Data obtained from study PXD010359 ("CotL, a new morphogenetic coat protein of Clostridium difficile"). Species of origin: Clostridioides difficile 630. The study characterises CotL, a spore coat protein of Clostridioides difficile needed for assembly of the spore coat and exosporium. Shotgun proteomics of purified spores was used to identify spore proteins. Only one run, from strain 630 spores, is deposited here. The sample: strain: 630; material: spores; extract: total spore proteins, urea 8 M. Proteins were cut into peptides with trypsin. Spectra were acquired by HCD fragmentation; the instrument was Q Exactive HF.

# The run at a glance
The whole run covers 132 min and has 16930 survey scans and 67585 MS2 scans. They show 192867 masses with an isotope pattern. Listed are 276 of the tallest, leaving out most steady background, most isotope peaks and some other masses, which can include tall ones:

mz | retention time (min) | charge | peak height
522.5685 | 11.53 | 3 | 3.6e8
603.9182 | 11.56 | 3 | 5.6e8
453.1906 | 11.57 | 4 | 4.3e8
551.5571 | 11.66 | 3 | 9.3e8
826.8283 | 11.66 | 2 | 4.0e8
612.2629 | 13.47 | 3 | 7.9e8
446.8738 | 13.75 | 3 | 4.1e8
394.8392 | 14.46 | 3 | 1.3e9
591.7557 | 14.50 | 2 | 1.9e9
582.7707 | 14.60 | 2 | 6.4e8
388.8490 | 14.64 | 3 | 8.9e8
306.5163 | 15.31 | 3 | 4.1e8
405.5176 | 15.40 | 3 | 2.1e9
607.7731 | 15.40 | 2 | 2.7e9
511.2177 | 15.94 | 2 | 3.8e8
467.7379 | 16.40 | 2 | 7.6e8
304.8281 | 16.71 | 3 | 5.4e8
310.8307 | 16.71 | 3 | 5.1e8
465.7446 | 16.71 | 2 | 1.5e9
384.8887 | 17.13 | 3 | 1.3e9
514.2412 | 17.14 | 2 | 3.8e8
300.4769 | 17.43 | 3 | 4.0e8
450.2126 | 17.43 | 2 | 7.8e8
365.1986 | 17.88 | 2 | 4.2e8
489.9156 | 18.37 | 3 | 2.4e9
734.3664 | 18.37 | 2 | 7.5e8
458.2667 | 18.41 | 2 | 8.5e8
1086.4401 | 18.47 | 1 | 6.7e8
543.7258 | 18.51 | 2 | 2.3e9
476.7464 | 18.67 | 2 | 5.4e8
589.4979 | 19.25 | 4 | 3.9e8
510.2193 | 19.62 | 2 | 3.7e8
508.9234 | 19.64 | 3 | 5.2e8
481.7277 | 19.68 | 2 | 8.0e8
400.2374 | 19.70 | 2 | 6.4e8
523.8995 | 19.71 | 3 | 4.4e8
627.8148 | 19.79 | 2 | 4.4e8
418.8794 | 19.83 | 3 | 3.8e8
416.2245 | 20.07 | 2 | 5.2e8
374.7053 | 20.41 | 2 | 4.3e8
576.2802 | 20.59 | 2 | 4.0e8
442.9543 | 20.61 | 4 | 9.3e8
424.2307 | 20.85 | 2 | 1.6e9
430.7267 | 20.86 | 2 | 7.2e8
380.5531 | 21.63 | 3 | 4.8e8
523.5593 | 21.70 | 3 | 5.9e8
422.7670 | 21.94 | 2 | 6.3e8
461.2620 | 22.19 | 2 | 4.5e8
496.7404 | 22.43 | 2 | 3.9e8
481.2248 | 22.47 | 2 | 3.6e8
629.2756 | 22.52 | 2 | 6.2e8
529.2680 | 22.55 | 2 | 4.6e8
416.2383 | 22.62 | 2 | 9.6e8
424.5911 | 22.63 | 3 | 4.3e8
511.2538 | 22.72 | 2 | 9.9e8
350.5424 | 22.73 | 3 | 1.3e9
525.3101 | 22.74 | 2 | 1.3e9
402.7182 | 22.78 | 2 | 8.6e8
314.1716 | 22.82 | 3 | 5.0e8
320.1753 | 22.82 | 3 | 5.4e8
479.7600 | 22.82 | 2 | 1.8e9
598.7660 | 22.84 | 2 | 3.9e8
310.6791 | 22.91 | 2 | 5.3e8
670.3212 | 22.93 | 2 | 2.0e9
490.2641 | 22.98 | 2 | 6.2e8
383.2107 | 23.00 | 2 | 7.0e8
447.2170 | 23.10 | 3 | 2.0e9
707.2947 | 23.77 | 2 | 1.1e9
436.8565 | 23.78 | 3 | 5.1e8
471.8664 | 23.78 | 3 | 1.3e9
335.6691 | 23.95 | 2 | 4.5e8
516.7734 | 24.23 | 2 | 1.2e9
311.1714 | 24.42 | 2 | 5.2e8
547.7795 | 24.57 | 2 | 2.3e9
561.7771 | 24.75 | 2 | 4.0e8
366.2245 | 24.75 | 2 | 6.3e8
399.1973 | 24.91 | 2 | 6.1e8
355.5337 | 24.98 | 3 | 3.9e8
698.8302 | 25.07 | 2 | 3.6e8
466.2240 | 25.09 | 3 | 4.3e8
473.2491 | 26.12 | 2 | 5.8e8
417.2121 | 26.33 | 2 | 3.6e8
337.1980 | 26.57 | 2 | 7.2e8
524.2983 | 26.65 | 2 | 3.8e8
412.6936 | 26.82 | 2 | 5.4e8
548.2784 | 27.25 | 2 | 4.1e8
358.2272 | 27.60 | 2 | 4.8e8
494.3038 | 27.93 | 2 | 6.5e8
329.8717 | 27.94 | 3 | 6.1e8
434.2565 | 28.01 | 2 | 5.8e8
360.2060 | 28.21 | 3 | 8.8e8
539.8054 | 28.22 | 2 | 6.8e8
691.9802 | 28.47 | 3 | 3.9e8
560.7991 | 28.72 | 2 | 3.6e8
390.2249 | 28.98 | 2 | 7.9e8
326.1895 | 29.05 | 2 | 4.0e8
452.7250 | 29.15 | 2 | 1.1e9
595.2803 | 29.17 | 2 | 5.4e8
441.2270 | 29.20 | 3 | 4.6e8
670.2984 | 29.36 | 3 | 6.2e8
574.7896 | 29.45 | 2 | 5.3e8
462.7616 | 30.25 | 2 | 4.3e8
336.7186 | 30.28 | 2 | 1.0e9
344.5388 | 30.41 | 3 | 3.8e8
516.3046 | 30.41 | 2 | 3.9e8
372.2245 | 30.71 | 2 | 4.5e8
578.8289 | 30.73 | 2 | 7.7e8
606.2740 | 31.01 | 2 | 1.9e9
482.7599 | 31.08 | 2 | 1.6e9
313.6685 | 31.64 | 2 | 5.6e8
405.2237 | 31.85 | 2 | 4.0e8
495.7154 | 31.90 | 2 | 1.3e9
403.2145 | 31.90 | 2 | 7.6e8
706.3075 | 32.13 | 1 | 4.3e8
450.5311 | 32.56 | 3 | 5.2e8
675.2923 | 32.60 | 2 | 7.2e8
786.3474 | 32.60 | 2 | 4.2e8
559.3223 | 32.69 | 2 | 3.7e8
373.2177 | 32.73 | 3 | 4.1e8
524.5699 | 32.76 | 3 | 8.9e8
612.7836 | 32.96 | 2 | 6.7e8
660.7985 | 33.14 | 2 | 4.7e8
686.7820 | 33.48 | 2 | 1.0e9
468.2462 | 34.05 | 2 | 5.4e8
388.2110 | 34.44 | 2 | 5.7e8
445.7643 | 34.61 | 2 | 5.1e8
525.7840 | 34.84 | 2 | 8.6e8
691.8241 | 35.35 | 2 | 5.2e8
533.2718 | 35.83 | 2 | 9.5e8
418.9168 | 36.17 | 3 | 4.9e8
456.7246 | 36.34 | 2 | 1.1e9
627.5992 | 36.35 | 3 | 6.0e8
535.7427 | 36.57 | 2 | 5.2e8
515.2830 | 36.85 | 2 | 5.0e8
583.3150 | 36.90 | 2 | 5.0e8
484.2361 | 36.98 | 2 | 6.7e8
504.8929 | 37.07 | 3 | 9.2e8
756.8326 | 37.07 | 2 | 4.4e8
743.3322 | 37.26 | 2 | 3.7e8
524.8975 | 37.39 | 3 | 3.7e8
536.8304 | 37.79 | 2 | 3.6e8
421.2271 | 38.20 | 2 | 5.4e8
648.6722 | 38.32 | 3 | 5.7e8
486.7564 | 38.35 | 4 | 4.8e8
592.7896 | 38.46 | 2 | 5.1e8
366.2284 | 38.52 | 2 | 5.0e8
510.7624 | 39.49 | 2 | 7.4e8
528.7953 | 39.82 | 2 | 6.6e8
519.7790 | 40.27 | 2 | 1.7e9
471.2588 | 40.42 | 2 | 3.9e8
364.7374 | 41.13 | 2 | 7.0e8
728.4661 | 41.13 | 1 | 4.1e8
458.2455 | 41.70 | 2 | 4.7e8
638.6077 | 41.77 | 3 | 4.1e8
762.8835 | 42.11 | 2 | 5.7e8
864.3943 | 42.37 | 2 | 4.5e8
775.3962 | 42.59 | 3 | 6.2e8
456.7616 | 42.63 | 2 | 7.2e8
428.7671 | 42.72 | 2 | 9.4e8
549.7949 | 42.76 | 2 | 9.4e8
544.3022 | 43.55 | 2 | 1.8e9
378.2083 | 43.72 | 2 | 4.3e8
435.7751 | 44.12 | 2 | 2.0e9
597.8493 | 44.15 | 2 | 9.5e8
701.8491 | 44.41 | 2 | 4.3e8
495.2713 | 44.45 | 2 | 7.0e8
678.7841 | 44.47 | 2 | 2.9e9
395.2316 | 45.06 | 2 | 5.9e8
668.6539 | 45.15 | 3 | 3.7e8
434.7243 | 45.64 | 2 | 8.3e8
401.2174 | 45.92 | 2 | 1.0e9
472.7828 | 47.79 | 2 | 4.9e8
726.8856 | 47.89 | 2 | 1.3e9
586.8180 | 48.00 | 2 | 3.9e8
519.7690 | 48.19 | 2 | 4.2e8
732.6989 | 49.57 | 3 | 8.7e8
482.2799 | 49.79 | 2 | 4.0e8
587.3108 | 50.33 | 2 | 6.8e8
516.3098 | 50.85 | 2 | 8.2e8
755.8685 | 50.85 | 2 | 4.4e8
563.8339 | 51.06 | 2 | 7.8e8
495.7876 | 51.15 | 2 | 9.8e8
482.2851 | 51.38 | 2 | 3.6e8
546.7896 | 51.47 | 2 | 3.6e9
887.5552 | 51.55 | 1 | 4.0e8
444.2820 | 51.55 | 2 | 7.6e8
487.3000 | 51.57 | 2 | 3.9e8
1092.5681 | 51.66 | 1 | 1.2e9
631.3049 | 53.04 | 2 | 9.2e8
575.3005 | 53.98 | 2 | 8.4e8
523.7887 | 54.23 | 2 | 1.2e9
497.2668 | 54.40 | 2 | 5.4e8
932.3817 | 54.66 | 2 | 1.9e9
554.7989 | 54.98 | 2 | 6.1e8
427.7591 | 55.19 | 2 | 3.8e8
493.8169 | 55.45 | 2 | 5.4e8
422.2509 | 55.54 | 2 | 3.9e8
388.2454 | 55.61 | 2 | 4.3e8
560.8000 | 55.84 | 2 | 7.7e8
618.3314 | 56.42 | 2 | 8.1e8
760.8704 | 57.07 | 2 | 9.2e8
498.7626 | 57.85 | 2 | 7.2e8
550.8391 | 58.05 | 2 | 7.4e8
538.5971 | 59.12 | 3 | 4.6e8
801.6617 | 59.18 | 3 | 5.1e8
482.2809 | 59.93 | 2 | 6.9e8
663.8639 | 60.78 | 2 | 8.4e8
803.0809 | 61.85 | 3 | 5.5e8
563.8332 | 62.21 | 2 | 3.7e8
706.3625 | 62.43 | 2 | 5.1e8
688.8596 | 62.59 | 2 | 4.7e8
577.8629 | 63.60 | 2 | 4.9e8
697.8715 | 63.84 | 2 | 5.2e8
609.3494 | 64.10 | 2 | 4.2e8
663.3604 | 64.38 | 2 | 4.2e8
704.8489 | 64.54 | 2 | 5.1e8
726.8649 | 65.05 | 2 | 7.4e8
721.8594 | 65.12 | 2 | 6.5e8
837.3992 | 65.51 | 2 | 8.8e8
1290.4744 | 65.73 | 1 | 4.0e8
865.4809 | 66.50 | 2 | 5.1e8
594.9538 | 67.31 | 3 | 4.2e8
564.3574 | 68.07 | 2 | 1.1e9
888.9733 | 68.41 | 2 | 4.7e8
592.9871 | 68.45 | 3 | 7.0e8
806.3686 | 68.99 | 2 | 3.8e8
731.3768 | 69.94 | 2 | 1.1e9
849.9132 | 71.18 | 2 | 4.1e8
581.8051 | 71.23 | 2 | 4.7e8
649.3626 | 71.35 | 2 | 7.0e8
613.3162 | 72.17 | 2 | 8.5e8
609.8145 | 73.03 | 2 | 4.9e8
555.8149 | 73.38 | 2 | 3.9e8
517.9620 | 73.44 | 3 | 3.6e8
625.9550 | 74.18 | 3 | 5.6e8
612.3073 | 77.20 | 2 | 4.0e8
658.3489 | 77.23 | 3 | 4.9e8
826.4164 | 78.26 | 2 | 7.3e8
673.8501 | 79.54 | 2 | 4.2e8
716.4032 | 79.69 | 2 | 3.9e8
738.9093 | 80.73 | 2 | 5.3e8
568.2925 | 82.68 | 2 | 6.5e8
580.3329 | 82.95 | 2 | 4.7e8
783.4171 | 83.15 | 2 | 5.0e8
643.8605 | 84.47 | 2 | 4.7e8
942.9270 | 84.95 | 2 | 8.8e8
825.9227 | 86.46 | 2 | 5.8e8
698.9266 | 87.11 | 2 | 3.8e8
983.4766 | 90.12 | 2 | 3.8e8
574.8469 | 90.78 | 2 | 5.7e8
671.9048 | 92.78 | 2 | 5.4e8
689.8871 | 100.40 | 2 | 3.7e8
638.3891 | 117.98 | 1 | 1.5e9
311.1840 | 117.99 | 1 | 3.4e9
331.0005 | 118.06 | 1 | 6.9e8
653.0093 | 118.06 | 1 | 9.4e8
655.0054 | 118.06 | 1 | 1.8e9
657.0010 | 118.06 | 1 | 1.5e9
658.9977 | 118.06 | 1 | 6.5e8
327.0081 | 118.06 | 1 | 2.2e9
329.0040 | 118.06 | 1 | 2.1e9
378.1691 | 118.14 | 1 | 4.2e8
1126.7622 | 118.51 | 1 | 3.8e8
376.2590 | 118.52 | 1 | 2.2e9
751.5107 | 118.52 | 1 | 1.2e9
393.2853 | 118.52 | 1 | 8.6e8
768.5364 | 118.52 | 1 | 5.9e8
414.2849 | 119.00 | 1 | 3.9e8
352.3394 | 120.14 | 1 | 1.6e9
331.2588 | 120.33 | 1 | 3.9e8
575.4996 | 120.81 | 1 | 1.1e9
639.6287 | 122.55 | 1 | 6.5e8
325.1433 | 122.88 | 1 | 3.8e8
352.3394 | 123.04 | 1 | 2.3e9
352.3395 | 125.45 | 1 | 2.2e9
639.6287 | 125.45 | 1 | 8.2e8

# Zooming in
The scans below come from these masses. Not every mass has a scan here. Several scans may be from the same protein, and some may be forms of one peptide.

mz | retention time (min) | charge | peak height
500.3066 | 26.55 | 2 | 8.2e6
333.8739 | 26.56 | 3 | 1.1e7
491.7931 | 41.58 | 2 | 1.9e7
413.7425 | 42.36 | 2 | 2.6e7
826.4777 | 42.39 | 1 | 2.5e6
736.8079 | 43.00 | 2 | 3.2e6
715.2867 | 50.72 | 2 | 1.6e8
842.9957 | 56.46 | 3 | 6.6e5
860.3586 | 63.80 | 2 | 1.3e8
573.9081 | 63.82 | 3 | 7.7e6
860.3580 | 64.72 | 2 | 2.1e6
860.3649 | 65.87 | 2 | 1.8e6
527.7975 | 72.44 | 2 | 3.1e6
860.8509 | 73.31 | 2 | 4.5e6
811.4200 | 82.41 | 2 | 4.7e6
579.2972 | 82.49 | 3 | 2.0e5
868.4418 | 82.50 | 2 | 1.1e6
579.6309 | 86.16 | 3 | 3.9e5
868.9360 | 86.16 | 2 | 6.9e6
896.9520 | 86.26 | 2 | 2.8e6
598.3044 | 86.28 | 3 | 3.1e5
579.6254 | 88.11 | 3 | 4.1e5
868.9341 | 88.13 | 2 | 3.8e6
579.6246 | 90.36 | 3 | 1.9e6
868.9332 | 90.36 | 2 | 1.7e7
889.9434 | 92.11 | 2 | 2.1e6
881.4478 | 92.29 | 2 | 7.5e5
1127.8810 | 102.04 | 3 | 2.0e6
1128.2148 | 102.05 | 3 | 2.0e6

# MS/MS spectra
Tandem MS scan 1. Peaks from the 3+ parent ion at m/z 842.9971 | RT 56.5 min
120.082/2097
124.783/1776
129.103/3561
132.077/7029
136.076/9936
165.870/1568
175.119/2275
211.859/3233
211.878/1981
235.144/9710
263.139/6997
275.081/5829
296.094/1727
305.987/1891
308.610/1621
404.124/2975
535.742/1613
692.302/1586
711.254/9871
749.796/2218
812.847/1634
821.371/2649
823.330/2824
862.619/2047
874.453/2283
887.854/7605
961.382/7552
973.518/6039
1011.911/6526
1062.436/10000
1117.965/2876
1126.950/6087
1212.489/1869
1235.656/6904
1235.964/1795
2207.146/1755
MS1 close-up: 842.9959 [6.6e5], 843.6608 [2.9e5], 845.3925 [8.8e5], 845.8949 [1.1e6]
Proposed peptide: NC[+57.0215]ETTFEFAVC[+57.0215]GERN[+0.9840]SEC[+57.0215]C[+57.0215]R (prob. 0.90)
From: Exosporium cysteine rich protein (CdeC, Q18AS2)
Peaks accounted for: 1062.436 y17++; 711.254 y5; 887.854 y14++; 961.382 y15++; 1011.911 y16++; 1126.950 y18++; 275.081 b2; 404.124 b3; 823.330 y13++; 175.119 y1; 749.796 y12++; 120.082 immonium F

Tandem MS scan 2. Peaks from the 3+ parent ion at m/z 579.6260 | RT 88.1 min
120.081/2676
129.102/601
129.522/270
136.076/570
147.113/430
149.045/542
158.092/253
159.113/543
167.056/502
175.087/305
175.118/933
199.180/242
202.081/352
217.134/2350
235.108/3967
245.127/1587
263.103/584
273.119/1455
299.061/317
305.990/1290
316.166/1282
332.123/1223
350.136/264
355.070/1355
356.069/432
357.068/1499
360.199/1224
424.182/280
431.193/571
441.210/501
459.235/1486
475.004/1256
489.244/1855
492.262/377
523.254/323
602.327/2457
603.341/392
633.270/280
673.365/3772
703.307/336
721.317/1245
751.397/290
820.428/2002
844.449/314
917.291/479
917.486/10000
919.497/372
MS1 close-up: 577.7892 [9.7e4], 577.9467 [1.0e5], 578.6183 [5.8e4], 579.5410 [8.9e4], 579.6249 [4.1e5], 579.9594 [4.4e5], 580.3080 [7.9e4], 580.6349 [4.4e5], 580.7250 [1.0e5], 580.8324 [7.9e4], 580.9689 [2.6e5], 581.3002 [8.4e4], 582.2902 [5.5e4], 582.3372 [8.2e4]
Proposed peptide: N[+0.9840]FSVSNAVPFAIEANR (prob. 0.98)
From: Exosporium cysteine rich protein (CdeC, Q18AS2)
Peaks accounted for: 917.486 y8; 235.108 a2; 673.365 y6; 120.081 immonium F; 602.327 y5; 820.428 y7; 489.244 y4; 245.127 y4++; 273.119 int(SNA); 316.166 int(PFA); 721.317 b7; 360.199 y3; 332.123 b3-H2O; 175.118 y1; 263.103 b2; 431.193 b4-H2O; 492.262 y14+++; 202.081 int(SN); 703.307 b7-H2O; 350.136 b3; 158.092 y1-NH3

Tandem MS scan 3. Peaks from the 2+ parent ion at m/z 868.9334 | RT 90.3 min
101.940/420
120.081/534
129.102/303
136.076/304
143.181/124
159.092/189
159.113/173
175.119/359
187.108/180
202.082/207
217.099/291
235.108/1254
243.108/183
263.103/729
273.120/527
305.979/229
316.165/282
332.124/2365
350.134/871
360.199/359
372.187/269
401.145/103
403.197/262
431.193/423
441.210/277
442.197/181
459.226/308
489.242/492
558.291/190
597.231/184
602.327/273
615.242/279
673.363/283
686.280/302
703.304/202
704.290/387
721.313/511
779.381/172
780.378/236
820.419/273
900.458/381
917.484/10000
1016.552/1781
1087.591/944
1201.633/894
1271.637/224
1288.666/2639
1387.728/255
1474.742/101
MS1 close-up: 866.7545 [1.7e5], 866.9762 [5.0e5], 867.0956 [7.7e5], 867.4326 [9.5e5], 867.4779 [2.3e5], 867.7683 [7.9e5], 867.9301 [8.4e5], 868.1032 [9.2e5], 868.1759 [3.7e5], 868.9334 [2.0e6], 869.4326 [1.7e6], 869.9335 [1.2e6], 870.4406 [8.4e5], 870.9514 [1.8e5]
Same neutral mass as scan 2, at another charge, but 2 min later. Recurring here: scan 2's b3, b7, y1, y3, y4, y5, y6 and y8.
Proposed peptide: N[+0.9840]FSVSNAVPFAIEANR (prob. 0.98)
From: Exosporium cysteine rich protein (CdeC, Q18AS2)
Peaks accounted for: 917.484 y8; 1288.666 y12; 332.124 b3-H2O; 1016.552 y9; 235.108 a2; 1087.591 y10; 1201.633 y11; 350.134 b3; 263.103 b2; 120.081 immonium F; 273.120 int(SNA); 721.313 b7; 489.242 y4; 431.193 b4-H2O; 704.290 b7-NH3; 900.458 y8-NH3; 175.119 y1; 360.199 y3; 673.363 y6; 316.165 int(PFA); 602.327 y5; 372.187 int(VSNA); 1387.728 y13; 1271.637 y12-NH3; 202.082 int(SN); 703.304 b7-H2O; 558.291 int(PFAIE); 187.108 int(SV); 159.113 int(SV-CO)

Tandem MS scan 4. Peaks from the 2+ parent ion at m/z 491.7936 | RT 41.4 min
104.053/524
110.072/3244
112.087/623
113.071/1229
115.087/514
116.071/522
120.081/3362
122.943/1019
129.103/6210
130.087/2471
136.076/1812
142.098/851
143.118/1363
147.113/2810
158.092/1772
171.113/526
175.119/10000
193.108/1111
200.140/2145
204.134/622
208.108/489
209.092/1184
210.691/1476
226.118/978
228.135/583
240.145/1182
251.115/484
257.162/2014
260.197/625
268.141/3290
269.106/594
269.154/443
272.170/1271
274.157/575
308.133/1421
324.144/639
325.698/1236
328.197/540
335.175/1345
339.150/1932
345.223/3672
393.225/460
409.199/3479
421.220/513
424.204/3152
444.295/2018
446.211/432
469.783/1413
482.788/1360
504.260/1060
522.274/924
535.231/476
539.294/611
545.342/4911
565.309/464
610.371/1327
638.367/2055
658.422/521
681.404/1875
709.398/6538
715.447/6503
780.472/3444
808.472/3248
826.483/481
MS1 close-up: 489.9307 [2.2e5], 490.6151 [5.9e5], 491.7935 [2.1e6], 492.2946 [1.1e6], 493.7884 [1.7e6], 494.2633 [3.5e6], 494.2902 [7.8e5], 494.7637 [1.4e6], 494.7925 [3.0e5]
Proposed peptide: [-17.0265]-QRGLTVAVR (prob. 0.99)
From: Exosporium cysteine rich protein (CdeC, Q18AS2)
Peaks accounted for: 175.119 y1; 709.398 b7; 715.447 y7; 545.342 y5; 345.223 y3; 780.472 a8; 268.141 b2; 808.472 b8; 638.367 b6; 444.295 y4; 257.162 y2-NH3; 681.404 a7; 158.092 y1-NH3; 308.133 b3-NH3; 143.118 int(GL-CO); 482.788 p-H2O++; 610.371 a6; 240.145 a2; 522.274 b5-NH3; 112.087 immonium R-NH3; 539.294 b5; 328.197 y3-NH3; 171.113 int(GL); 658.422 y6; 421.220 b4-NH3; 251.115 b2-NH3

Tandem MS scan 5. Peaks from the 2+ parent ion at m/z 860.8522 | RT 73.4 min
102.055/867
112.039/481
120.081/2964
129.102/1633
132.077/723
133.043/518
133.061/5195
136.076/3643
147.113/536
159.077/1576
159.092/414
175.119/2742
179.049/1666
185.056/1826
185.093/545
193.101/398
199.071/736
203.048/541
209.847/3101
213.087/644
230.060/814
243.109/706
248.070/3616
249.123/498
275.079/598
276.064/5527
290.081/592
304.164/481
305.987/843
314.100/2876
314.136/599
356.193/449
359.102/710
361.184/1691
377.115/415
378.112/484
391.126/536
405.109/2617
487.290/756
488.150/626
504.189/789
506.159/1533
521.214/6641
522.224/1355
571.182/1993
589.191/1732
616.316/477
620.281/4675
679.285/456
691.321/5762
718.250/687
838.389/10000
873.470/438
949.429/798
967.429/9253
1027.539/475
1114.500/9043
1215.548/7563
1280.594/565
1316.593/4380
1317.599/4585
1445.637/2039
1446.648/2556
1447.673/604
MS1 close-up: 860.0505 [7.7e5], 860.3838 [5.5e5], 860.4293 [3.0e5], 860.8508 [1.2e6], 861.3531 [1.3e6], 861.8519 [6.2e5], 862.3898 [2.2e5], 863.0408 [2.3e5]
Proposed peptide: N[+0.9840]C[+57.0215]ETTFEFAVC[+57.0215]GER (prob. 0.99)
From: Exosporium cysteine rich protein (CdeC, Q18AS2)
Peaks accounted for: 838.389 y7; 967.429 y8; 1114.500 y9; 1215.548 y10; 521.214 y4; 691.321 y6; 276.064 b2; 620.281 y5; 1317.599 y11 isotope; 1316.593 y11; 248.070 a2; 120.081 immonium F; 175.119 y1; 405.109 b3; 1446.648 y12 isotope; 1445.637 y12; 589.191 b5-H2O; 361.184 y3; 506.159 b4; 102.055 immonium E; 949.429 y8-H2O; 504.189 y4-NH3; 488.150 b4-H2O; 290.081 int(C[+57.0215]E); 391.126 int(C[+57.0215]ET); 133.043 immonium C(cam); 249.123 int(TF); 304.164 y2; 377.115 a3

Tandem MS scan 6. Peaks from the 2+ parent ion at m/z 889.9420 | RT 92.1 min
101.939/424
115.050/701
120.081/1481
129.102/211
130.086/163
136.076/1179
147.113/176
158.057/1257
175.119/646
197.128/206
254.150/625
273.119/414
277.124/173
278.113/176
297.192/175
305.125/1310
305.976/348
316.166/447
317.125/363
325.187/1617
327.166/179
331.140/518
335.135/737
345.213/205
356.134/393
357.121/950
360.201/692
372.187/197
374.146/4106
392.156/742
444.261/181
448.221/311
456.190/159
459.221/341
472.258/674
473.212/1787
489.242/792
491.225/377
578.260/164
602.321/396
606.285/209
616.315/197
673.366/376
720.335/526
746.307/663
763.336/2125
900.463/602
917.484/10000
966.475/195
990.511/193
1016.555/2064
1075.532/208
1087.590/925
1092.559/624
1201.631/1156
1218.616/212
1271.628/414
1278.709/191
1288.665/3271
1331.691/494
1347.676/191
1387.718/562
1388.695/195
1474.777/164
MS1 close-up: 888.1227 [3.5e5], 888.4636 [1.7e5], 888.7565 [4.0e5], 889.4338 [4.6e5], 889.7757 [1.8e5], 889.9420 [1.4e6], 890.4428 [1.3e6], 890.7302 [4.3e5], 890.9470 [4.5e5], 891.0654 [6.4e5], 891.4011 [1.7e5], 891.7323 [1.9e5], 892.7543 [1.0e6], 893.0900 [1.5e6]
Relative to scan 2, the neutral mass is about 42.01 Da heavier. The peaks in common include that scan's y1, y3, y4, y5, y6 and y8. Moved by the same mass: scan 2's b2 to 305.125, b3 to 392.156, b7 to 763.336.
Proposed peptide: [+43.0058]-NFSVSNAVPFAIEANR (prob. 0.90)
From: Exosporium cysteine rich protein (CdeC, Q18AS2)
Peaks accounted for: 917.484 y8; 374.146 b3-H2O; 1288.665 y12; 763.336 b7; 1016.555 y9; 473.212 b4-H2O; 120.081 immonium F; 305.125 b2; 158.057 b1; 1201.631 y11; 1087.590 y10; 489.242 y4; 392.156 b3; 360.201 y3; 746.307 b7-NH3; 175.119 y1; 900.463 y8-NH3; 1387.718 y13; 316.166 int(PFA); 273.119 int(SNA); 1271.628 y12-NH3; 602.321 y5; 491.225 b4; 673.366 y6; 197.128 int(VP); 372.187 int(VSNA); 578.260 b5; 1474.777 y14

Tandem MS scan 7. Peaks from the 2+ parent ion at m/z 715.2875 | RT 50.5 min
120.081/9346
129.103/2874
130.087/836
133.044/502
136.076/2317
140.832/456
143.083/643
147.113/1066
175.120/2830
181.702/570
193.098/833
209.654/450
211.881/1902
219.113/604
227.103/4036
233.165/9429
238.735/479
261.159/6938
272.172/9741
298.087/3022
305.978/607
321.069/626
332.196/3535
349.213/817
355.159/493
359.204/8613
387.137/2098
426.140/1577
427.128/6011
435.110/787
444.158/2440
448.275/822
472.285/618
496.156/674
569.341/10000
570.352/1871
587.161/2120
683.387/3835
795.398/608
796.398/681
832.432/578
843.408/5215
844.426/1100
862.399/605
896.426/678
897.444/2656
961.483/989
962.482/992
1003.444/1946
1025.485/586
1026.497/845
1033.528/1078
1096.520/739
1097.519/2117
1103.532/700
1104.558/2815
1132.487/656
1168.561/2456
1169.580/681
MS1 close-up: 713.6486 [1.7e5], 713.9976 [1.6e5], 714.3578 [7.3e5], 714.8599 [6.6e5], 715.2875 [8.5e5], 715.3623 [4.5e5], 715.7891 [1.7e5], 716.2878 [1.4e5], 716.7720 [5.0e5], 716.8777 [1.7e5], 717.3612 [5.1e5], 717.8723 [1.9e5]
Proposed peptide: C[+39.9949]GPEC[+57.0215]C[+57.0215]NPISPR (prob. 0.70)
From: Exosporium cysteine rich protein (CdeC, Q18AS2), if the peptide is right
Peaks accounted for: 569.341 y5; 272.172 y2; 359.204 y3; 427.128 b4; 843.408 y7; 227.103 int(PE); 683.387 y6; 298.087 b3; 175.120 y1; 444.158 int(GPEC[+57.0215]); 587.161 b5; 1003.444 y8; 435.110 int(C[+57.0215]C[+57.0215]N); 1132.487 y9; 321.069 int(C[+57.0215]C[+57.0215]); 472.285 y4; 133.044 immonium C(cam)

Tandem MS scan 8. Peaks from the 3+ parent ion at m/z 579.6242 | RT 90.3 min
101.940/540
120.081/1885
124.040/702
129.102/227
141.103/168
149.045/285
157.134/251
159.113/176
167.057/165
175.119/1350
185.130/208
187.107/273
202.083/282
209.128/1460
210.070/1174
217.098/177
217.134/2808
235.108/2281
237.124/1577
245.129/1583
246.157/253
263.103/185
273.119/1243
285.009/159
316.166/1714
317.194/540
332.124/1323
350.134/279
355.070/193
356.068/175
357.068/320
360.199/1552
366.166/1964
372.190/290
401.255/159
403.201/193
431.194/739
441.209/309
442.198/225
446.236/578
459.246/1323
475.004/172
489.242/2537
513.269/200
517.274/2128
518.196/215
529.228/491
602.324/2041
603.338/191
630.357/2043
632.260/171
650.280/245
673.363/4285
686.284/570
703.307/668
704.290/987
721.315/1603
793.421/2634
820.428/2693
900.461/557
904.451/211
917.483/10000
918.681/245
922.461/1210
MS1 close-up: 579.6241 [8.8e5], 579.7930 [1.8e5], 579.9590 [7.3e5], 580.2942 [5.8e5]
The same neutral mass as scan 3, in a different charge state and at about the same time. Shared peaks include scan 3's b3, b7, y1, y3, y4, y5, y6 and y8.
Proposed peptide: N[+0.9840]FSVSNAVPFAIEANR (prob. 0.99)
From: Exosporium cysteine rich protein (CdeC, Q18AS2)
Peaks accounted for: 917.483 y8; 673.363 y6; 217.134 int(PF-CO); 820.428 y7; 489.242 y4; 235.108 a2; 602.324 y5; 120.081 immonium F; 316.166 int(PFA); 721.315 b7; 245.129 int(PF); 360.199 y3; 175.119 y1; 332.124 b3-H2O; 459.246 y8++; 273.119 int(SNA); 704.290 b7-NH3; 431.194 b4-H2O; 703.307 b7-H2O; 900.461 y8-NH3; 372.190 int(VSNA); 202.083 int(SN); 350.134 b3; 187.107 int(SV); 157.134 int(AI-CO); 650.280 b6; 185.130 int(AI); 263.103 b2; 159.113 int(SV-CO); 632.260 b6-H2O

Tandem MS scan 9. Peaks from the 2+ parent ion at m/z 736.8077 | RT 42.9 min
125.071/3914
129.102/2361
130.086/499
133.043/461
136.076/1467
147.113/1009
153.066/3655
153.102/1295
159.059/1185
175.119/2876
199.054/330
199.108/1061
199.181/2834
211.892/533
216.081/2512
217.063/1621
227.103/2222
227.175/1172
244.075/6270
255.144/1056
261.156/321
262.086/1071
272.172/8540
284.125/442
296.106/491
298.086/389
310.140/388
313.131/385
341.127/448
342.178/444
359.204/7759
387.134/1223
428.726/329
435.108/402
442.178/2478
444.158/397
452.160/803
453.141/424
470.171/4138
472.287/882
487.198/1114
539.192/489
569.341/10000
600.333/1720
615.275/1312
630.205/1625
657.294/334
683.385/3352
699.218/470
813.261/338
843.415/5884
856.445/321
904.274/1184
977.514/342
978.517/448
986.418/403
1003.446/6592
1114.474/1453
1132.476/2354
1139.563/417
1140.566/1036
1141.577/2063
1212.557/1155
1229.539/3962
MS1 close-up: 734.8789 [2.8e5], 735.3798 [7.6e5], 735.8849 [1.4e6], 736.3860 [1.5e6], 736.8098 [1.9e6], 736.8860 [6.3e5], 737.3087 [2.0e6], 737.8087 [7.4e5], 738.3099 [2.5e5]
Proposed peptide: [+26.0157]-C[+57.0215]GPEC[+57.0215]C[+57.0215]NPISPR (prob. 0.90)
From: Exosporium cysteine rich protein (CdeC, Q18AS2)
Peaks accounted for: 569.341 y5; 272.172 y2; 359.204 y3; 1003.446 y8; 244.075 b2; 843.415 y7; 470.171 b4; 1229.539 y10; 683.385 y6; 175.119 y1; 216.081 a2; 442.178 a4; 227.103 int(PE); 630.205 b5; 1114.474 y9-H2O; 615.275 y10++; 387.134 int(PEC[+57.0215]); 159.059 a1; 904.274 b7; 199.108 int(PE-CO); 255.144 y2-NH3; 472.287 y4; 452.160 b4-H2O; 133.043 immonium C(cam); 341.127 b3; 342.178 y3-NH3; 284.125 int(GPE); 986.418 y8-NH3; 435.108 int(C[+57.0215]C[+57.0215]N); 444.158 int(GPEC[+57.0215]); 313.131 a3

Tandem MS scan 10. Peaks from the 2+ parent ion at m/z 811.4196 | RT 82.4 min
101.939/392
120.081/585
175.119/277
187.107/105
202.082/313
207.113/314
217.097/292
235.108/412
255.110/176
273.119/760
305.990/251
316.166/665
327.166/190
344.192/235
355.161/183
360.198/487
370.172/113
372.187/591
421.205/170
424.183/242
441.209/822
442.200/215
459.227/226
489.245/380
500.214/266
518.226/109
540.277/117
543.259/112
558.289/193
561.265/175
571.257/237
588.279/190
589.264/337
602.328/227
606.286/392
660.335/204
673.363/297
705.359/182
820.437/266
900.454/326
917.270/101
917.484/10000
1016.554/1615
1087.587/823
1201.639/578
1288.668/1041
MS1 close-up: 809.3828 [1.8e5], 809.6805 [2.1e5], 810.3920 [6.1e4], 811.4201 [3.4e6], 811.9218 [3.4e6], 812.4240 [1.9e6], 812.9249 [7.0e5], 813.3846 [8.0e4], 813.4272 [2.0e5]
Relative to scan 8, this peptide measures about 115.03 Da lighter. Shared peaks include scan 8's y1, y3, y4, y5, y6, y7 and y8. Shifted by that mass: that scan's b3 to 235.108 (b2 here), b7 to 606.286 (b6 here).
Proposed peptide: FSVSNAVPFAIEANR (prob. 0.99)
From: Exosporium cysteine rich protein (CdeC, Q18AS2)
Peaks accounted for: 917.484 y8; 1016.554 y9; 1288.668 y12; 1087.587 y10; 273.119 int(SNA); 316.166 b3-H2O; 372.187 int(VSNA); 120.081 immonium F; 1201.639 y11; 360.198 y3; 235.108 b2; 606.286 b6; 489.245 y4; 589.264 b6-NH3; 900.454 y8-NH3; 207.113 a2; 202.082 int(SN); 673.363 y6; 217.097 b2-H2O; 175.119 y1; 820.437 y7; 602.328 y5; 558.289 int(PFAIE); 588.279 b6-H2O; 705.359 b7; 255.110 int(SNA-H2O); 421.205 b4; 518.226 b5-NH3; 187.107 int(SV)

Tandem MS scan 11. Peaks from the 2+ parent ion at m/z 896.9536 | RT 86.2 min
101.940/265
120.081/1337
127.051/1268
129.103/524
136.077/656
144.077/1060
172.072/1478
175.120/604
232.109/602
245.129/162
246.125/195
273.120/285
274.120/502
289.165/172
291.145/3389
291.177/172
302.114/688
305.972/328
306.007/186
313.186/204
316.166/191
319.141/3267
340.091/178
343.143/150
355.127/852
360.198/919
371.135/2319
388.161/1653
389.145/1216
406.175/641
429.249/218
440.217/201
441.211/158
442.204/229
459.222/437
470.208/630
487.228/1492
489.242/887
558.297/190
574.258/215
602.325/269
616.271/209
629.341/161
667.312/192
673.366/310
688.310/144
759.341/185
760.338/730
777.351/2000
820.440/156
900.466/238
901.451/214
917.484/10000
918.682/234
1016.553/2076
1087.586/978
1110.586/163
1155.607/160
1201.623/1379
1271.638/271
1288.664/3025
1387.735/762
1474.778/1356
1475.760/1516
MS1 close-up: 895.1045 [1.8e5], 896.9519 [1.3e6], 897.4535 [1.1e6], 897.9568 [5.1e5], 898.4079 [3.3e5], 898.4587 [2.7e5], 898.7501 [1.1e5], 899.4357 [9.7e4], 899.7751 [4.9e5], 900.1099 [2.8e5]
Against scan 6, the neutral mass is about 14.02 Da heavier. Recurring here: that scan's y6, y8, y9, y10, y11, y12, y13 and y14. Moved by the same mass: scan 6's b2 to 319.141, b3 to 406.175, b7 to 777.351.
Proposed peptide: [+57.0215]-NFSVSNAVPFAIEANR (prob. 0.85)
From: Exosporium cysteine rich protein (CdeC, Q18AS2)
Peaks accounted for: 917.484 y8; 291.145 a2; 319.141 b2; 1288.664 y12; 1016.553 y9; 777.351 b7; 388.161 b3-H2O; 487.228 b4-H2O; 172.072 b1; 1201.623 y11; 1474.778 y14; 120.081 immonium F; 389.145 b3-NH3; 144.077 a1; 1087.586 y10; 360.198 y3; 489.242 y4; 1387.735 y13; 760.338 b7-NH3; 302.114 b2-NH3; 406.175 b3; 175.120 y1; 673.366 y6; 273.120 int(SNA); 1271.638 y12-NH3; 602.325 y5; 900.466 y8-NH3; 429.249 int(PFAI); 574.258 b5-H2O; 316.166 int(PFA); 759.341 b7-H2O; 289.165 y2; 245.129 int(PF); 820.440 y7; 688.310 b6-H2O

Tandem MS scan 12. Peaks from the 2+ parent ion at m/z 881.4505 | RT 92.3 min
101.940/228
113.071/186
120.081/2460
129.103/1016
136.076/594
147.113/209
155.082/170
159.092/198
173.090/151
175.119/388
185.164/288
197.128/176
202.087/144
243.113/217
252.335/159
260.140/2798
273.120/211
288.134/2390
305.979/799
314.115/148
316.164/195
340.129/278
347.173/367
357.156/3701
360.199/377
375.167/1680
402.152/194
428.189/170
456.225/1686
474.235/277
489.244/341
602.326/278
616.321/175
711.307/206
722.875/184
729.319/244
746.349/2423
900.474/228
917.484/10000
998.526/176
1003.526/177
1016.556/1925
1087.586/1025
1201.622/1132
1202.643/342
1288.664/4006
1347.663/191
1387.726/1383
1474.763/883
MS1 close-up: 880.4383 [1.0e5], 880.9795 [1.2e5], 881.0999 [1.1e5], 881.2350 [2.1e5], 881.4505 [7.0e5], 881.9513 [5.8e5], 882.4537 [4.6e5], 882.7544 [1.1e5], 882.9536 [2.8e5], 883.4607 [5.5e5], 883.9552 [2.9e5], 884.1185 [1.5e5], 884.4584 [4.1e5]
Against scan 11, the neutral mass is about 31.01 Da lighter. Recurring here: scan 11's y5, y8, y9, y10, y11, y12, y13 and y14. Moved by the same mass: that scan's b2 to 288.134, b3 to 375.167, b7 to 746.349.
Proposed peptide: [+26.0157]-NFSVSNAVPFAIEANR (prob. 0.85)
From: Exosporium cysteine rich protein (CdeC, Q18AS2)
Peaks accounted for: 917.484 y8; 1288.664 y12; 357.156 b3-H2O; 260.140 a2; 120.081 immonium F; 746.349 b7; 288.134 b2; 1016.556 y9; 456.225 b4-H2O; 375.167 b3; 1387.726 y13; 1201.622 y11; 1087.586 y10; 1474.763 y14; 175.119 y1; 360.199 y3; 347.173 a3; 489.244 y4; 602.326 y5; 474.235 b4; 729.319 b7-NH3; 273.120 int(SNA); 316.164 int(PFA); 113.071 a1; 197.128 int(VP)

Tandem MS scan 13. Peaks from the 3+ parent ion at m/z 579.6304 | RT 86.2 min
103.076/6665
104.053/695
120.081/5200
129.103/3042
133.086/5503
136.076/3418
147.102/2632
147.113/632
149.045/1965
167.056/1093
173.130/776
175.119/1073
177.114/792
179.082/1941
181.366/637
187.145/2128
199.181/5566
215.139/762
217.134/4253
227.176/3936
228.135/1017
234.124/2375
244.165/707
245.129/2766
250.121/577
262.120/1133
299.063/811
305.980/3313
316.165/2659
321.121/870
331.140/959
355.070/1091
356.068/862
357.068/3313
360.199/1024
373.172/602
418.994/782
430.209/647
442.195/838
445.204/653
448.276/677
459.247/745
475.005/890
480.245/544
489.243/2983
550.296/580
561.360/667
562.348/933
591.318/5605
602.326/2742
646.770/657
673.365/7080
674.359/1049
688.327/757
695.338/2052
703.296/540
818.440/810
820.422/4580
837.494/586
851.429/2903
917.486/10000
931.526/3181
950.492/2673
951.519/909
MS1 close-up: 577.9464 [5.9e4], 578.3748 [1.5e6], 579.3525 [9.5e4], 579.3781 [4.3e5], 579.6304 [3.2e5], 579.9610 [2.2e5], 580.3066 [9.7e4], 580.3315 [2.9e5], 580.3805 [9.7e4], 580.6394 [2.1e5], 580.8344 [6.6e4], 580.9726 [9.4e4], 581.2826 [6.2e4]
Proposed peptide: NFSVSNAVPFAIEANR picked at isotope +1 (prob. 0.98)
From: Exosporium cysteine rich protein (CdeC, Q18AS2)
Peaks accounted for: 917.486 y8; 673.365 y6; 120.081 immonium F; 820.422 y7; 489.243 y4; 245.129 y4++; 602.326 y5; 316.165 int(PFA); 234.124 a2; 262.120 b2; 175.119 y1; 360.199 y3; 331.140 b3-H2O; 459.247 y8++; 430.209 b4-H2O

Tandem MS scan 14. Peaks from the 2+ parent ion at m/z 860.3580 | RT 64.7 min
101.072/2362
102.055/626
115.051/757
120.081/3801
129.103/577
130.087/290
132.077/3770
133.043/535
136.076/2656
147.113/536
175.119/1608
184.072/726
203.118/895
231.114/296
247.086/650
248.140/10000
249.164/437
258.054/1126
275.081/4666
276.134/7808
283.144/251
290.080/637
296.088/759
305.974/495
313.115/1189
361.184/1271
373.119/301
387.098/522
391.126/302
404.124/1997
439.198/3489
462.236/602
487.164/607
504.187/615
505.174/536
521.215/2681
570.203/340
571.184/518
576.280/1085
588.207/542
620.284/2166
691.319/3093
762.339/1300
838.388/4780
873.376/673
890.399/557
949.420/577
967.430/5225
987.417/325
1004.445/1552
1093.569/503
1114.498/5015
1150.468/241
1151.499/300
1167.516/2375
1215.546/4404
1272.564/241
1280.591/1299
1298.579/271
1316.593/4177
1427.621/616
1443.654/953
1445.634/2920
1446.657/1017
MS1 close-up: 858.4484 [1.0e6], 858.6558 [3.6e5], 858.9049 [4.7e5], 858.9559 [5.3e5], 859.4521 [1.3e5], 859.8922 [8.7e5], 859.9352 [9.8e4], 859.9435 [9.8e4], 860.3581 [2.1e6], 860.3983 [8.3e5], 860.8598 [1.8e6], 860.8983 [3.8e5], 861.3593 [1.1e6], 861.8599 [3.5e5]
Relative to scan 5, this peptide measures about 0.99 Da lighter. The peaks in common include that scan's y5, y6, y7, y8, y9, y10, y11 and y12. Shifted by that mass: scan 5's b2 to 275.081, b3 to 404.124, b4 to 505.174.
Proposed peptide: NC[+57.0215]ETTFEFAVC[+57.0215]GER (prob. 0.99)
From: Exosporium cysteine rich protein (CdeC, Q18AS2)
Peaks accounted for: 967.430 y8; 1114.498 y9; 838.388 y7; 275.081 b2; 1215.546 y10; 1316.593 y11; 120.081 immonium F; 691.319 y6; 1445.634 y12; 521.215 y4; 620.284 y5; 404.124 b3; 175.119 y1; 361.184 y3; 258.054 b2-NH3; 247.086 a2; 290.080 int(C[+57.0215]E); 102.055 immonium E; 1427.621 y12-H2O; 504.187 y4-NH3; 487.164 b4-H2O; 949.420 y8-H2O; 588.207 b5-H2O; 505.174 b4; 133.043 immonium C(cam); 387.098 b3-NH3; 391.126 int(C[+57.0215]ET); 373.119 int(C[+57.0215]ET-H2O); 1298.579 y11-H2O

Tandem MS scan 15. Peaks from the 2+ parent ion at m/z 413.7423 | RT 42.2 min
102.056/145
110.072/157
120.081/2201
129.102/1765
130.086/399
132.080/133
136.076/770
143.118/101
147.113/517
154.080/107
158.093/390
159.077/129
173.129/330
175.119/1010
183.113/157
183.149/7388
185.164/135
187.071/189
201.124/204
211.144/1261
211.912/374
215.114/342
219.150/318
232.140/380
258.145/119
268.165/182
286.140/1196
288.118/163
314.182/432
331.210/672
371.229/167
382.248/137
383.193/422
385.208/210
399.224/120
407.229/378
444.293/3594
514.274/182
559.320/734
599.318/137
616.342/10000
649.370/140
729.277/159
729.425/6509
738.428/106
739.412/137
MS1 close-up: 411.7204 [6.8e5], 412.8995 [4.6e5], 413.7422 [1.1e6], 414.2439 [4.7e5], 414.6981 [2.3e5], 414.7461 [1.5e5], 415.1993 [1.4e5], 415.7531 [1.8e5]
Proposed peptide: PLGDIVGR (prob. 0.99)
From: Exosporium cysteine rich protein (CdeC, Q18AS2)
Peaks accounted for: 616.342 y6; 183.149 a2; 729.425 y7; 444.293 y4; 211.144 b2; 286.140 int(LGD); 175.119 y1; 559.320 y5; 331.210 y3; 314.182 y3-NH3; 383.193 b4; 158.093 y1-NH3; 232.140 y2; 215.114 y2-NH3; 385.208 int(GDIV); 268.165 b3; 599.318 y6-NH3; 399.224 int(LGDI)

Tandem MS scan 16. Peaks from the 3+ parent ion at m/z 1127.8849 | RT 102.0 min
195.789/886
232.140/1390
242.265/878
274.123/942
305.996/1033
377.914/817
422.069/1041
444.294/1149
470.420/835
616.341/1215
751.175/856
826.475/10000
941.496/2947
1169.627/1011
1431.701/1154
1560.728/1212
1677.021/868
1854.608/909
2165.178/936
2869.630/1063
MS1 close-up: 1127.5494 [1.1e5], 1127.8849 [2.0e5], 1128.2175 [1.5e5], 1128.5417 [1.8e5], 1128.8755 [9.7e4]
Proposed peptide: IC[+57.0215]LSNDGIVIDTGM[+15.9949]TTLEDFDLDPLGDIVGR picked at isotope +1 (prob. 0.85)
From: Exosporium cysteine rich protein (CdeC, Q18AS2)
Peaks accounted for: 826.475 y8; 941.496 y9; 232.140 y2; 616.341 y6; 1560.728 y14; 1431.701 y13; 444.294 y4; 1169.627 y11; 274.123 b2

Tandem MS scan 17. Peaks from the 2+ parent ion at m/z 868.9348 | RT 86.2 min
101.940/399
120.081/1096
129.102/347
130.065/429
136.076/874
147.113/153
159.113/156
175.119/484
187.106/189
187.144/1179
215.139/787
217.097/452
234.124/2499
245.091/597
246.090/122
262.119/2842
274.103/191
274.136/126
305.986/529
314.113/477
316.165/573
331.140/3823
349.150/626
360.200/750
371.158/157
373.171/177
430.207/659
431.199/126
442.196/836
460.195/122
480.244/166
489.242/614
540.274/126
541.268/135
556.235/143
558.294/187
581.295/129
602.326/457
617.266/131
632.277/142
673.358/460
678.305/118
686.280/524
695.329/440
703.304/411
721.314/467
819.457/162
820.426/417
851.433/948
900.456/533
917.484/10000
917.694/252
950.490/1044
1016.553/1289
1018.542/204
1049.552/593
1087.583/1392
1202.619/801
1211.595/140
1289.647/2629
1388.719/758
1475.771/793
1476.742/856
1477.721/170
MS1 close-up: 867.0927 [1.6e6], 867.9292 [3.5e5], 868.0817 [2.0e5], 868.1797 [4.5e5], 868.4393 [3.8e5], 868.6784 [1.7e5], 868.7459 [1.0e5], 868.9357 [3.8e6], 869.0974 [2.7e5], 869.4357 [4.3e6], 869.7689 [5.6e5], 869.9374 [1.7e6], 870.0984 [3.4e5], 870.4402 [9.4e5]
The same neutral mass as scan 2, in a different charge state, but 2 min earlier. A modification may sit on another residue here, which would move the fragments between the two sites. Recurring here: that scan's b7, y1, y3, y4, y5, y6, y7 and y8.
Proposed peptide: NFSVSN[+0.9840]AVPFAIEANR (prob. 0.99)
From: Exosporium cysteine rich protein (CdeC, Q18AS2)
Peaks accounted for: 917.484 y8; 331.140 b3-H2O; 262.119 b2; 1289.647 y12; 234.124 a2; 1087.583 y10; 1016.553 y9; 120.081 immonium F; 1202.619 y11; 1388.719 y13; 360.200 y3; 430.207 b4-H2O; 349.150 b3; 489.242 y4; 245.091 b2-NH3; 316.165 int(PFA); 900.456 y8-NH3; 175.119 y1; 721.314 b7; 673.358 y6; 602.326 y5; 820.426 y7; 703.304 b7-H2O; 274.103 int(SN[+0.9840]A); 187.106 int(SV); 558.294 int(PFAIE); 373.171 int(VSN[+0.9840]A); 159.113 int(SV-CO)

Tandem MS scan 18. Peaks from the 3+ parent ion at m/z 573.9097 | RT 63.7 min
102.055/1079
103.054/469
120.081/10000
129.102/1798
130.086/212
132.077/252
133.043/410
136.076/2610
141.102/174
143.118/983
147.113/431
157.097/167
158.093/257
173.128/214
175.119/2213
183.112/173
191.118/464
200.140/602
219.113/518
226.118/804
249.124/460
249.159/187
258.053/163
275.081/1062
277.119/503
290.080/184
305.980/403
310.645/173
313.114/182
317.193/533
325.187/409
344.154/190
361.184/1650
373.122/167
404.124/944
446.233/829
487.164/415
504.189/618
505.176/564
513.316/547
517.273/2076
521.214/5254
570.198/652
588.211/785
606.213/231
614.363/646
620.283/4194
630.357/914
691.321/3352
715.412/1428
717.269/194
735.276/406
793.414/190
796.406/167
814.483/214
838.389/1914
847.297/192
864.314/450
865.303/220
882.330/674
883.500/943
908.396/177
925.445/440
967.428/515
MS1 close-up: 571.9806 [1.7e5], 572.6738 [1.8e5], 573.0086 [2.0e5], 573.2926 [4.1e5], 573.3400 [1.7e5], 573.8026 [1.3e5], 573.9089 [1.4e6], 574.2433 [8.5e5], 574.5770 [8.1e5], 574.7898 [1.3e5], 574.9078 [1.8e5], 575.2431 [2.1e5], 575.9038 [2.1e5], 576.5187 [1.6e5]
Same neutral mass as scan 14, in a different charge state. Shared peaks include that scan's b4, y1, y3, y4, y5, y6, y7 and y8.
Proposed peptide: NC[+57.0215]ETTFEFAVC[+57.0215]GER (prob. 0.99)
From: Exosporium cysteine rich protein (CdeC, Q18AS2)
Peaks accounted for: 120.081 immonium F; 521.214 y4; 620.283 y5; 691.321 y6; 175.119 y1; 838.389 y7; 361.184 y3; 102.055 immonium E; 275.081 b2; 404.124 b3; 588.211 b5-H2O; 882.330 b7; 504.189 y4-NH3; 505.176 b4; 219.113 int(FA); 967.428 y8; 277.119 int(FE); 191.118 int(FA-CO); 249.124 int(TF); 864.314 b7-H2O; 487.164 b4-H2O; 133.043 immonium C(cam); 735.276 b6-H2O; 158.093 y1-NH3; 865.303 b7-NH3; 344.154 y3-NH3; 290.080 int(C[+57.0215]E); 310.645 y5++; 258.053 b2-NH3

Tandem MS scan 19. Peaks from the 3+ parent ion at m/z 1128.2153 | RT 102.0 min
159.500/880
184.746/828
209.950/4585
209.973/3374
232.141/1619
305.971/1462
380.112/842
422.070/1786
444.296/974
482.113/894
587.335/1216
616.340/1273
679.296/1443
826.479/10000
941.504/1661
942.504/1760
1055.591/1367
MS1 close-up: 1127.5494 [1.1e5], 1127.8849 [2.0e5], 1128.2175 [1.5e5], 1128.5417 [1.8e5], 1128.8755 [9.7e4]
Proposed peptide: IC[+57.0215]LSNDGIVIDTGM[+15.9949]TTLEDFDLDPLGDIVGR picked at isotope +2 (prob. 0.60)
From: Exosporium cysteine rich protein (CdeC, Q18AS2), if the peptide is right
Peaks accounted for: 826.479 y8; 942.504 y9 isotope; 941.504 y9; 232.141 y2; 616.340 y6; 444.296 y4

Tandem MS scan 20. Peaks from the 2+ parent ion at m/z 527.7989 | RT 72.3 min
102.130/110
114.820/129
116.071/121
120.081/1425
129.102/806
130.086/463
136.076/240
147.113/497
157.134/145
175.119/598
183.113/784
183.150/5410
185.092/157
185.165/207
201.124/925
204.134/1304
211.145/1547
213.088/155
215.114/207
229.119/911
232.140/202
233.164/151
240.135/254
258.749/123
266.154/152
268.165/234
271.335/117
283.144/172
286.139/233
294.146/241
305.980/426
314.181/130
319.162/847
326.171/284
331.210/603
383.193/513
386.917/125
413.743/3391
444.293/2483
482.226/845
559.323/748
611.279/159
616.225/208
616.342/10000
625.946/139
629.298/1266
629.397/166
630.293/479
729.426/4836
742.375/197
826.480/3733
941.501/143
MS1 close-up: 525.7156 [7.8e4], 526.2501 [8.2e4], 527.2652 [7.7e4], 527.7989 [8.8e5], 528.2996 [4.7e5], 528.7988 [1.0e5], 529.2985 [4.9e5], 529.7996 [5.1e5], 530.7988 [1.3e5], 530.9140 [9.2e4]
Compared with scan 15, the neutral mass is about 228.11 Da heavier. The peaks in common include scan 15's y1, y2, y3, y4, y5, y6 and y7.
Proposed peptide: LDPLGDIVGR (prob. 0.99)
From: Exosporium cysteine rich protein (CdeC, Q18AS2)
Peaks accounted for: 616.342 y6; 183.150 int(PL-CO); 729.426 y7; 826.480 y8; 413.743 y8++; 444.293 y4; 211.145 int(PL); 201.124 a2; 229.119 b2; 559.323 y5; 331.210 y3; 175.119 y1; 383.193 int(DPLG); 326.171 b3; 268.165 int(PLG); 286.139 int(LGD); 215.114 y2-NH3; 232.140 y2; 185.092 int(DP-CO); 213.088 int(DP); 941.501 y9; 314.181 y3-NH3

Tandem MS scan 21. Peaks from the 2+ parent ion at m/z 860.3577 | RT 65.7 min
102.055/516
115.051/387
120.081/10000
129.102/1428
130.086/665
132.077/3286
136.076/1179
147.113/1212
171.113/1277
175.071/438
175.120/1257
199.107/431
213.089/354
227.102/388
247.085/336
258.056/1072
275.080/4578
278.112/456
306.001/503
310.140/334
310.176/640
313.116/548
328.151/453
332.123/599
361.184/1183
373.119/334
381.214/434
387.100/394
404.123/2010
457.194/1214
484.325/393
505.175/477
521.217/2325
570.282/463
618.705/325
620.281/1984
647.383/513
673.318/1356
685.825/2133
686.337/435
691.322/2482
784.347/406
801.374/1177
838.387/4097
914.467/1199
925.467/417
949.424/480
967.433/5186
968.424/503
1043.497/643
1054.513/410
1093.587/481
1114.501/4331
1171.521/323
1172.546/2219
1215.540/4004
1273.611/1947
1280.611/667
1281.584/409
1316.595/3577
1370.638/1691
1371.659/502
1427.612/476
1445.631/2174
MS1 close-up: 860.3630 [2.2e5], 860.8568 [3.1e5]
The same precursor as scan 14. The peaks in common include scan 14's y5, y6, y7, y8, y9, y10, y11 and y12.
Proposed peptide: NC[+57.0215]ETTFEFAVC[+57.0215]GER (prob. 0.99)
From: Exosporium cysteine rich protein (CdeC, Q18AS2)
Peaks accounted for: 120.081 immonium F; 967.433 y8; 275.080 b2; 1114.501 y9; 838.387 y7; 1215.540 y10; 1316.595 y11; 691.322 y6; 521.217 y4; 1445.631 y12; 404.123 b3; 620.281 y5; 673.318 y6-H2O; 171.113 int(AV); 175.120 y1; 361.184 y3; 258.056 b2-NH3; 102.055 immonium E; 949.424 y8-H2O; 505.175 b4; 1427.612 y12-H2O; 387.100 b3-NH3; 247.085 a2
Looks chimeric with: DSFPTEEIQYEAYK, charge 2, m/z 860.39; its peaks: 147.113 y1; 310.176 y2; 381.214 y3; 801.374 y6; 914.467 y7; 1172.546 y9

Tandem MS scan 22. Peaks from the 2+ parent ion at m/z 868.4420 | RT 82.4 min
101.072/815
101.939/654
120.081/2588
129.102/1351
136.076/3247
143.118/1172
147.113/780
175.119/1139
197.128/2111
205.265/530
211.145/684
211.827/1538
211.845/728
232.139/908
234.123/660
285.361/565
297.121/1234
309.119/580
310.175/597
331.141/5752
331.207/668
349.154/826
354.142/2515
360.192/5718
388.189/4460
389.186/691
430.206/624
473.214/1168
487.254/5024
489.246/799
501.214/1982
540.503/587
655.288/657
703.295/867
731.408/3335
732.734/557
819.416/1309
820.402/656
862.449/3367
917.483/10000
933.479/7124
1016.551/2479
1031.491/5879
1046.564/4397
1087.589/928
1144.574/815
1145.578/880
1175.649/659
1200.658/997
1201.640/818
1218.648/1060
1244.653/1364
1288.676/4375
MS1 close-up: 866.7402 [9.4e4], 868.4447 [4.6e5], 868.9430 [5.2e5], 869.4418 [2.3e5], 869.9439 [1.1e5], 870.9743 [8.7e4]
Relative to scan 11, this peptide measures about 57.02 Da lighter. The peaks in common include scan 11's y1, y4, y8, y9, y10, y11 and y12. Shifted by that mass: that scan's b3 to 349.154.
Proposed peptide: NFSVSNAVPFAIEANR (prob. 0.99)
From: Exosporium cysteine rich protein (CdeC, Q18AS2)
Peaks accounted for: 917.483 y8; 331.141 b3-H2O; 1288.676 y12; 120.081 immonium F; 1016.551 y9; 175.119 y1; 1087.589 y10; 703.295 b7-NH3; 349.154 b3; 1201.640 y11; 489.246 y4; 234.123 a2; 430.206 b4-H2O

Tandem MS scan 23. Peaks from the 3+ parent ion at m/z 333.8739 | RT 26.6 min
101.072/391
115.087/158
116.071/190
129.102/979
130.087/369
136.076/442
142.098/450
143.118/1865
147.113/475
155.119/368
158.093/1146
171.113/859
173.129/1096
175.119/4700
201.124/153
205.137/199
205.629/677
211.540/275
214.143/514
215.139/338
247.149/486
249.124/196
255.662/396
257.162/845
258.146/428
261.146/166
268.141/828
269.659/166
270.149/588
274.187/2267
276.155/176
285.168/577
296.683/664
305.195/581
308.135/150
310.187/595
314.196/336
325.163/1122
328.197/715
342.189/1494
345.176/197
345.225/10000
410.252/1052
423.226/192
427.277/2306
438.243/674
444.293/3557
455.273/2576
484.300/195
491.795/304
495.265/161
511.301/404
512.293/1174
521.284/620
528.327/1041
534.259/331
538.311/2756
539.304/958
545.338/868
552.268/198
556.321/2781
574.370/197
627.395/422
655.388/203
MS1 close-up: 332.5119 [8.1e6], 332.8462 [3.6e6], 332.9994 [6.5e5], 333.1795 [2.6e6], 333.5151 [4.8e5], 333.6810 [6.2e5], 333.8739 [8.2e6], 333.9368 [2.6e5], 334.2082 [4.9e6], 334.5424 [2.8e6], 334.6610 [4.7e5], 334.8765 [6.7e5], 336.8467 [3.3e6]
Relative to scan 4, the neutral mass is about 17.03 Da heavier. Shared peaks include scan 4's y1, y3, y4 and y5. Moved by the same mass: that scan's b2 to 285.168, b5 to 556.321, b6 to 655.388.
Proposed peptide: QRGLTVAVR (prob. 0.99)
From: Exosporium cysteine rich protein (CdeC, Q18AS2)
Peaks accounted for: 345.225 y3; 175.119 y1; 444.293 y4; 556.321 b5; 538.311 b5-H2O; 455.273 b4; 427.277 y8-H2O++; 274.187 y2; 143.118 int(GL-CO); 342.189 b3; 158.093 y1-NH3; 325.163 b3-NH3; 173.129 int(TV-CO); 528.327 a5; 545.338 y5; 171.113 int(GL); 257.162 y2-NH3; 268.141 b2-NH3; 328.197 b6++; 438.243 b4-NH3; 270.149 b5-NH3++; 285.168 b2; 627.395 a6; 101.072 a1; 215.139 int(LT); 314.196 a3; 655.388 b6; 269.659 b5-H2O++; 201.124 int(TV)

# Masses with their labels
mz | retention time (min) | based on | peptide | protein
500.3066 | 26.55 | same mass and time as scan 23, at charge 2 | QRGLTVAVR | CdeC
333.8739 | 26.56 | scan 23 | QRGLTVAVR | CdeC
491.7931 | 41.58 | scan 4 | [-17.0265]-QRGLTVAVR | CdeC
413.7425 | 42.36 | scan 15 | PLGDIVGR | CdeC
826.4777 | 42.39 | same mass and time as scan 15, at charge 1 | PLGDIVGR | CdeC
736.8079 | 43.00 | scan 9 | [+26.0157]-C[+57.0215]GPEC[+57.0215]C[+57.0215]NPISPR | CdeC
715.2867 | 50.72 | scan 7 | C[+39.9949]GPEC[+57.0215]C[+57.0215]NPISPR (uncertain) | CdeC, if the peptide is right
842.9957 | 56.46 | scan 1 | NC[+57.0215]ETTFEFAVC[+57.0215]GERN[+0.9840]SEC[+57.0215]C[+57.0215]R | CdeC
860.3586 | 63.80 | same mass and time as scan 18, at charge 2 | NC[+57.0215]ETTFEFAVC[+57.0215]GER | CdeC
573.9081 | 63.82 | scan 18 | NC[+57.0215]ETTFEFAVC[+57.0215]GER | CdeC
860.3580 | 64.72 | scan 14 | NC[+57.0215]ETTFEFAVC[+57.0215]GER | CdeC
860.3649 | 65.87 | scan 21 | NC[+57.0215]ETTFEFAVC[+57.0215]GER | CdeC
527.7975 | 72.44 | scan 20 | LDPLGDIVGR | CdeC
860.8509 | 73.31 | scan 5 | N[+0.9840]C[+57.0215]ETTFEFAVC[+57.0215]GER | CdeC
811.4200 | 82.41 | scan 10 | FSVSNAVPFAIEANR | CdeC
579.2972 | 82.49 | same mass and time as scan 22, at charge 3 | NFSVSNAVPFAIEANR | CdeC
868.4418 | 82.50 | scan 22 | NFSVSNAVPFAIEANR | CdeC
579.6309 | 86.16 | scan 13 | NFSVSNAVPFAIEANR picked at isotope +1 | CdeC
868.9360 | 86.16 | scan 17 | NFSVSN[+0.9840]AVPFAIEANR | CdeC
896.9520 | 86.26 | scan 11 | [+57.0215]-NFSVSNAVPFAIEANR | CdeC
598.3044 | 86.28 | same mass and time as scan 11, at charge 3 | [+57.0215]-NFSVSNAVPFAIEANR | CdeC
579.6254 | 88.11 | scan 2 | N[+0.9840]FSVSNAVPFAIEANR | CdeC
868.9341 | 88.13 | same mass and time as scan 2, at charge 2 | N[+0.9840]FSVSNAVPFAIEANR | CdeC
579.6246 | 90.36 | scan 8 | N[+0.9840]FSVSNAVPFAIEANR | CdeC
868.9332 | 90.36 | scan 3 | N[+0.9840]FSVSNAVPFAIEANR | CdeC
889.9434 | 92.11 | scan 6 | [+43.0058]-NFSVSNAVPFAIEANR | CdeC
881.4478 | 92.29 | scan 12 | [+26.0157]-NFSVSNAVPFAIEANR | CdeC
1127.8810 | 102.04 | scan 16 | IC[+57.0215]LSNDGIVIDTGM[+15.9949]TTLEDFDLDPLGDIVGR picked at isotope +1 | CdeC
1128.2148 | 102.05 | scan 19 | IC[+57.0215]LSNDGIVIDTGM[+15.9949]TTLEDFDLDPLGDIVGR picked at isotope +2 (uncertain) | CdeC, if the peptide is right

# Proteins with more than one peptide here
- Scans 1, 2, 3, 4, 5, 6, 8, 9, 10, 11, 12, 13, 14, 15, 16, 17, 18, 20, 21, 22 and 23: 9 peptides of Exosporium cysteine rich protein (CdeC, Q18AS2). These scans cover residues 109-136, 183-233 and 244-252 of its 405 residues. Scans 7 and 19 may belong here too.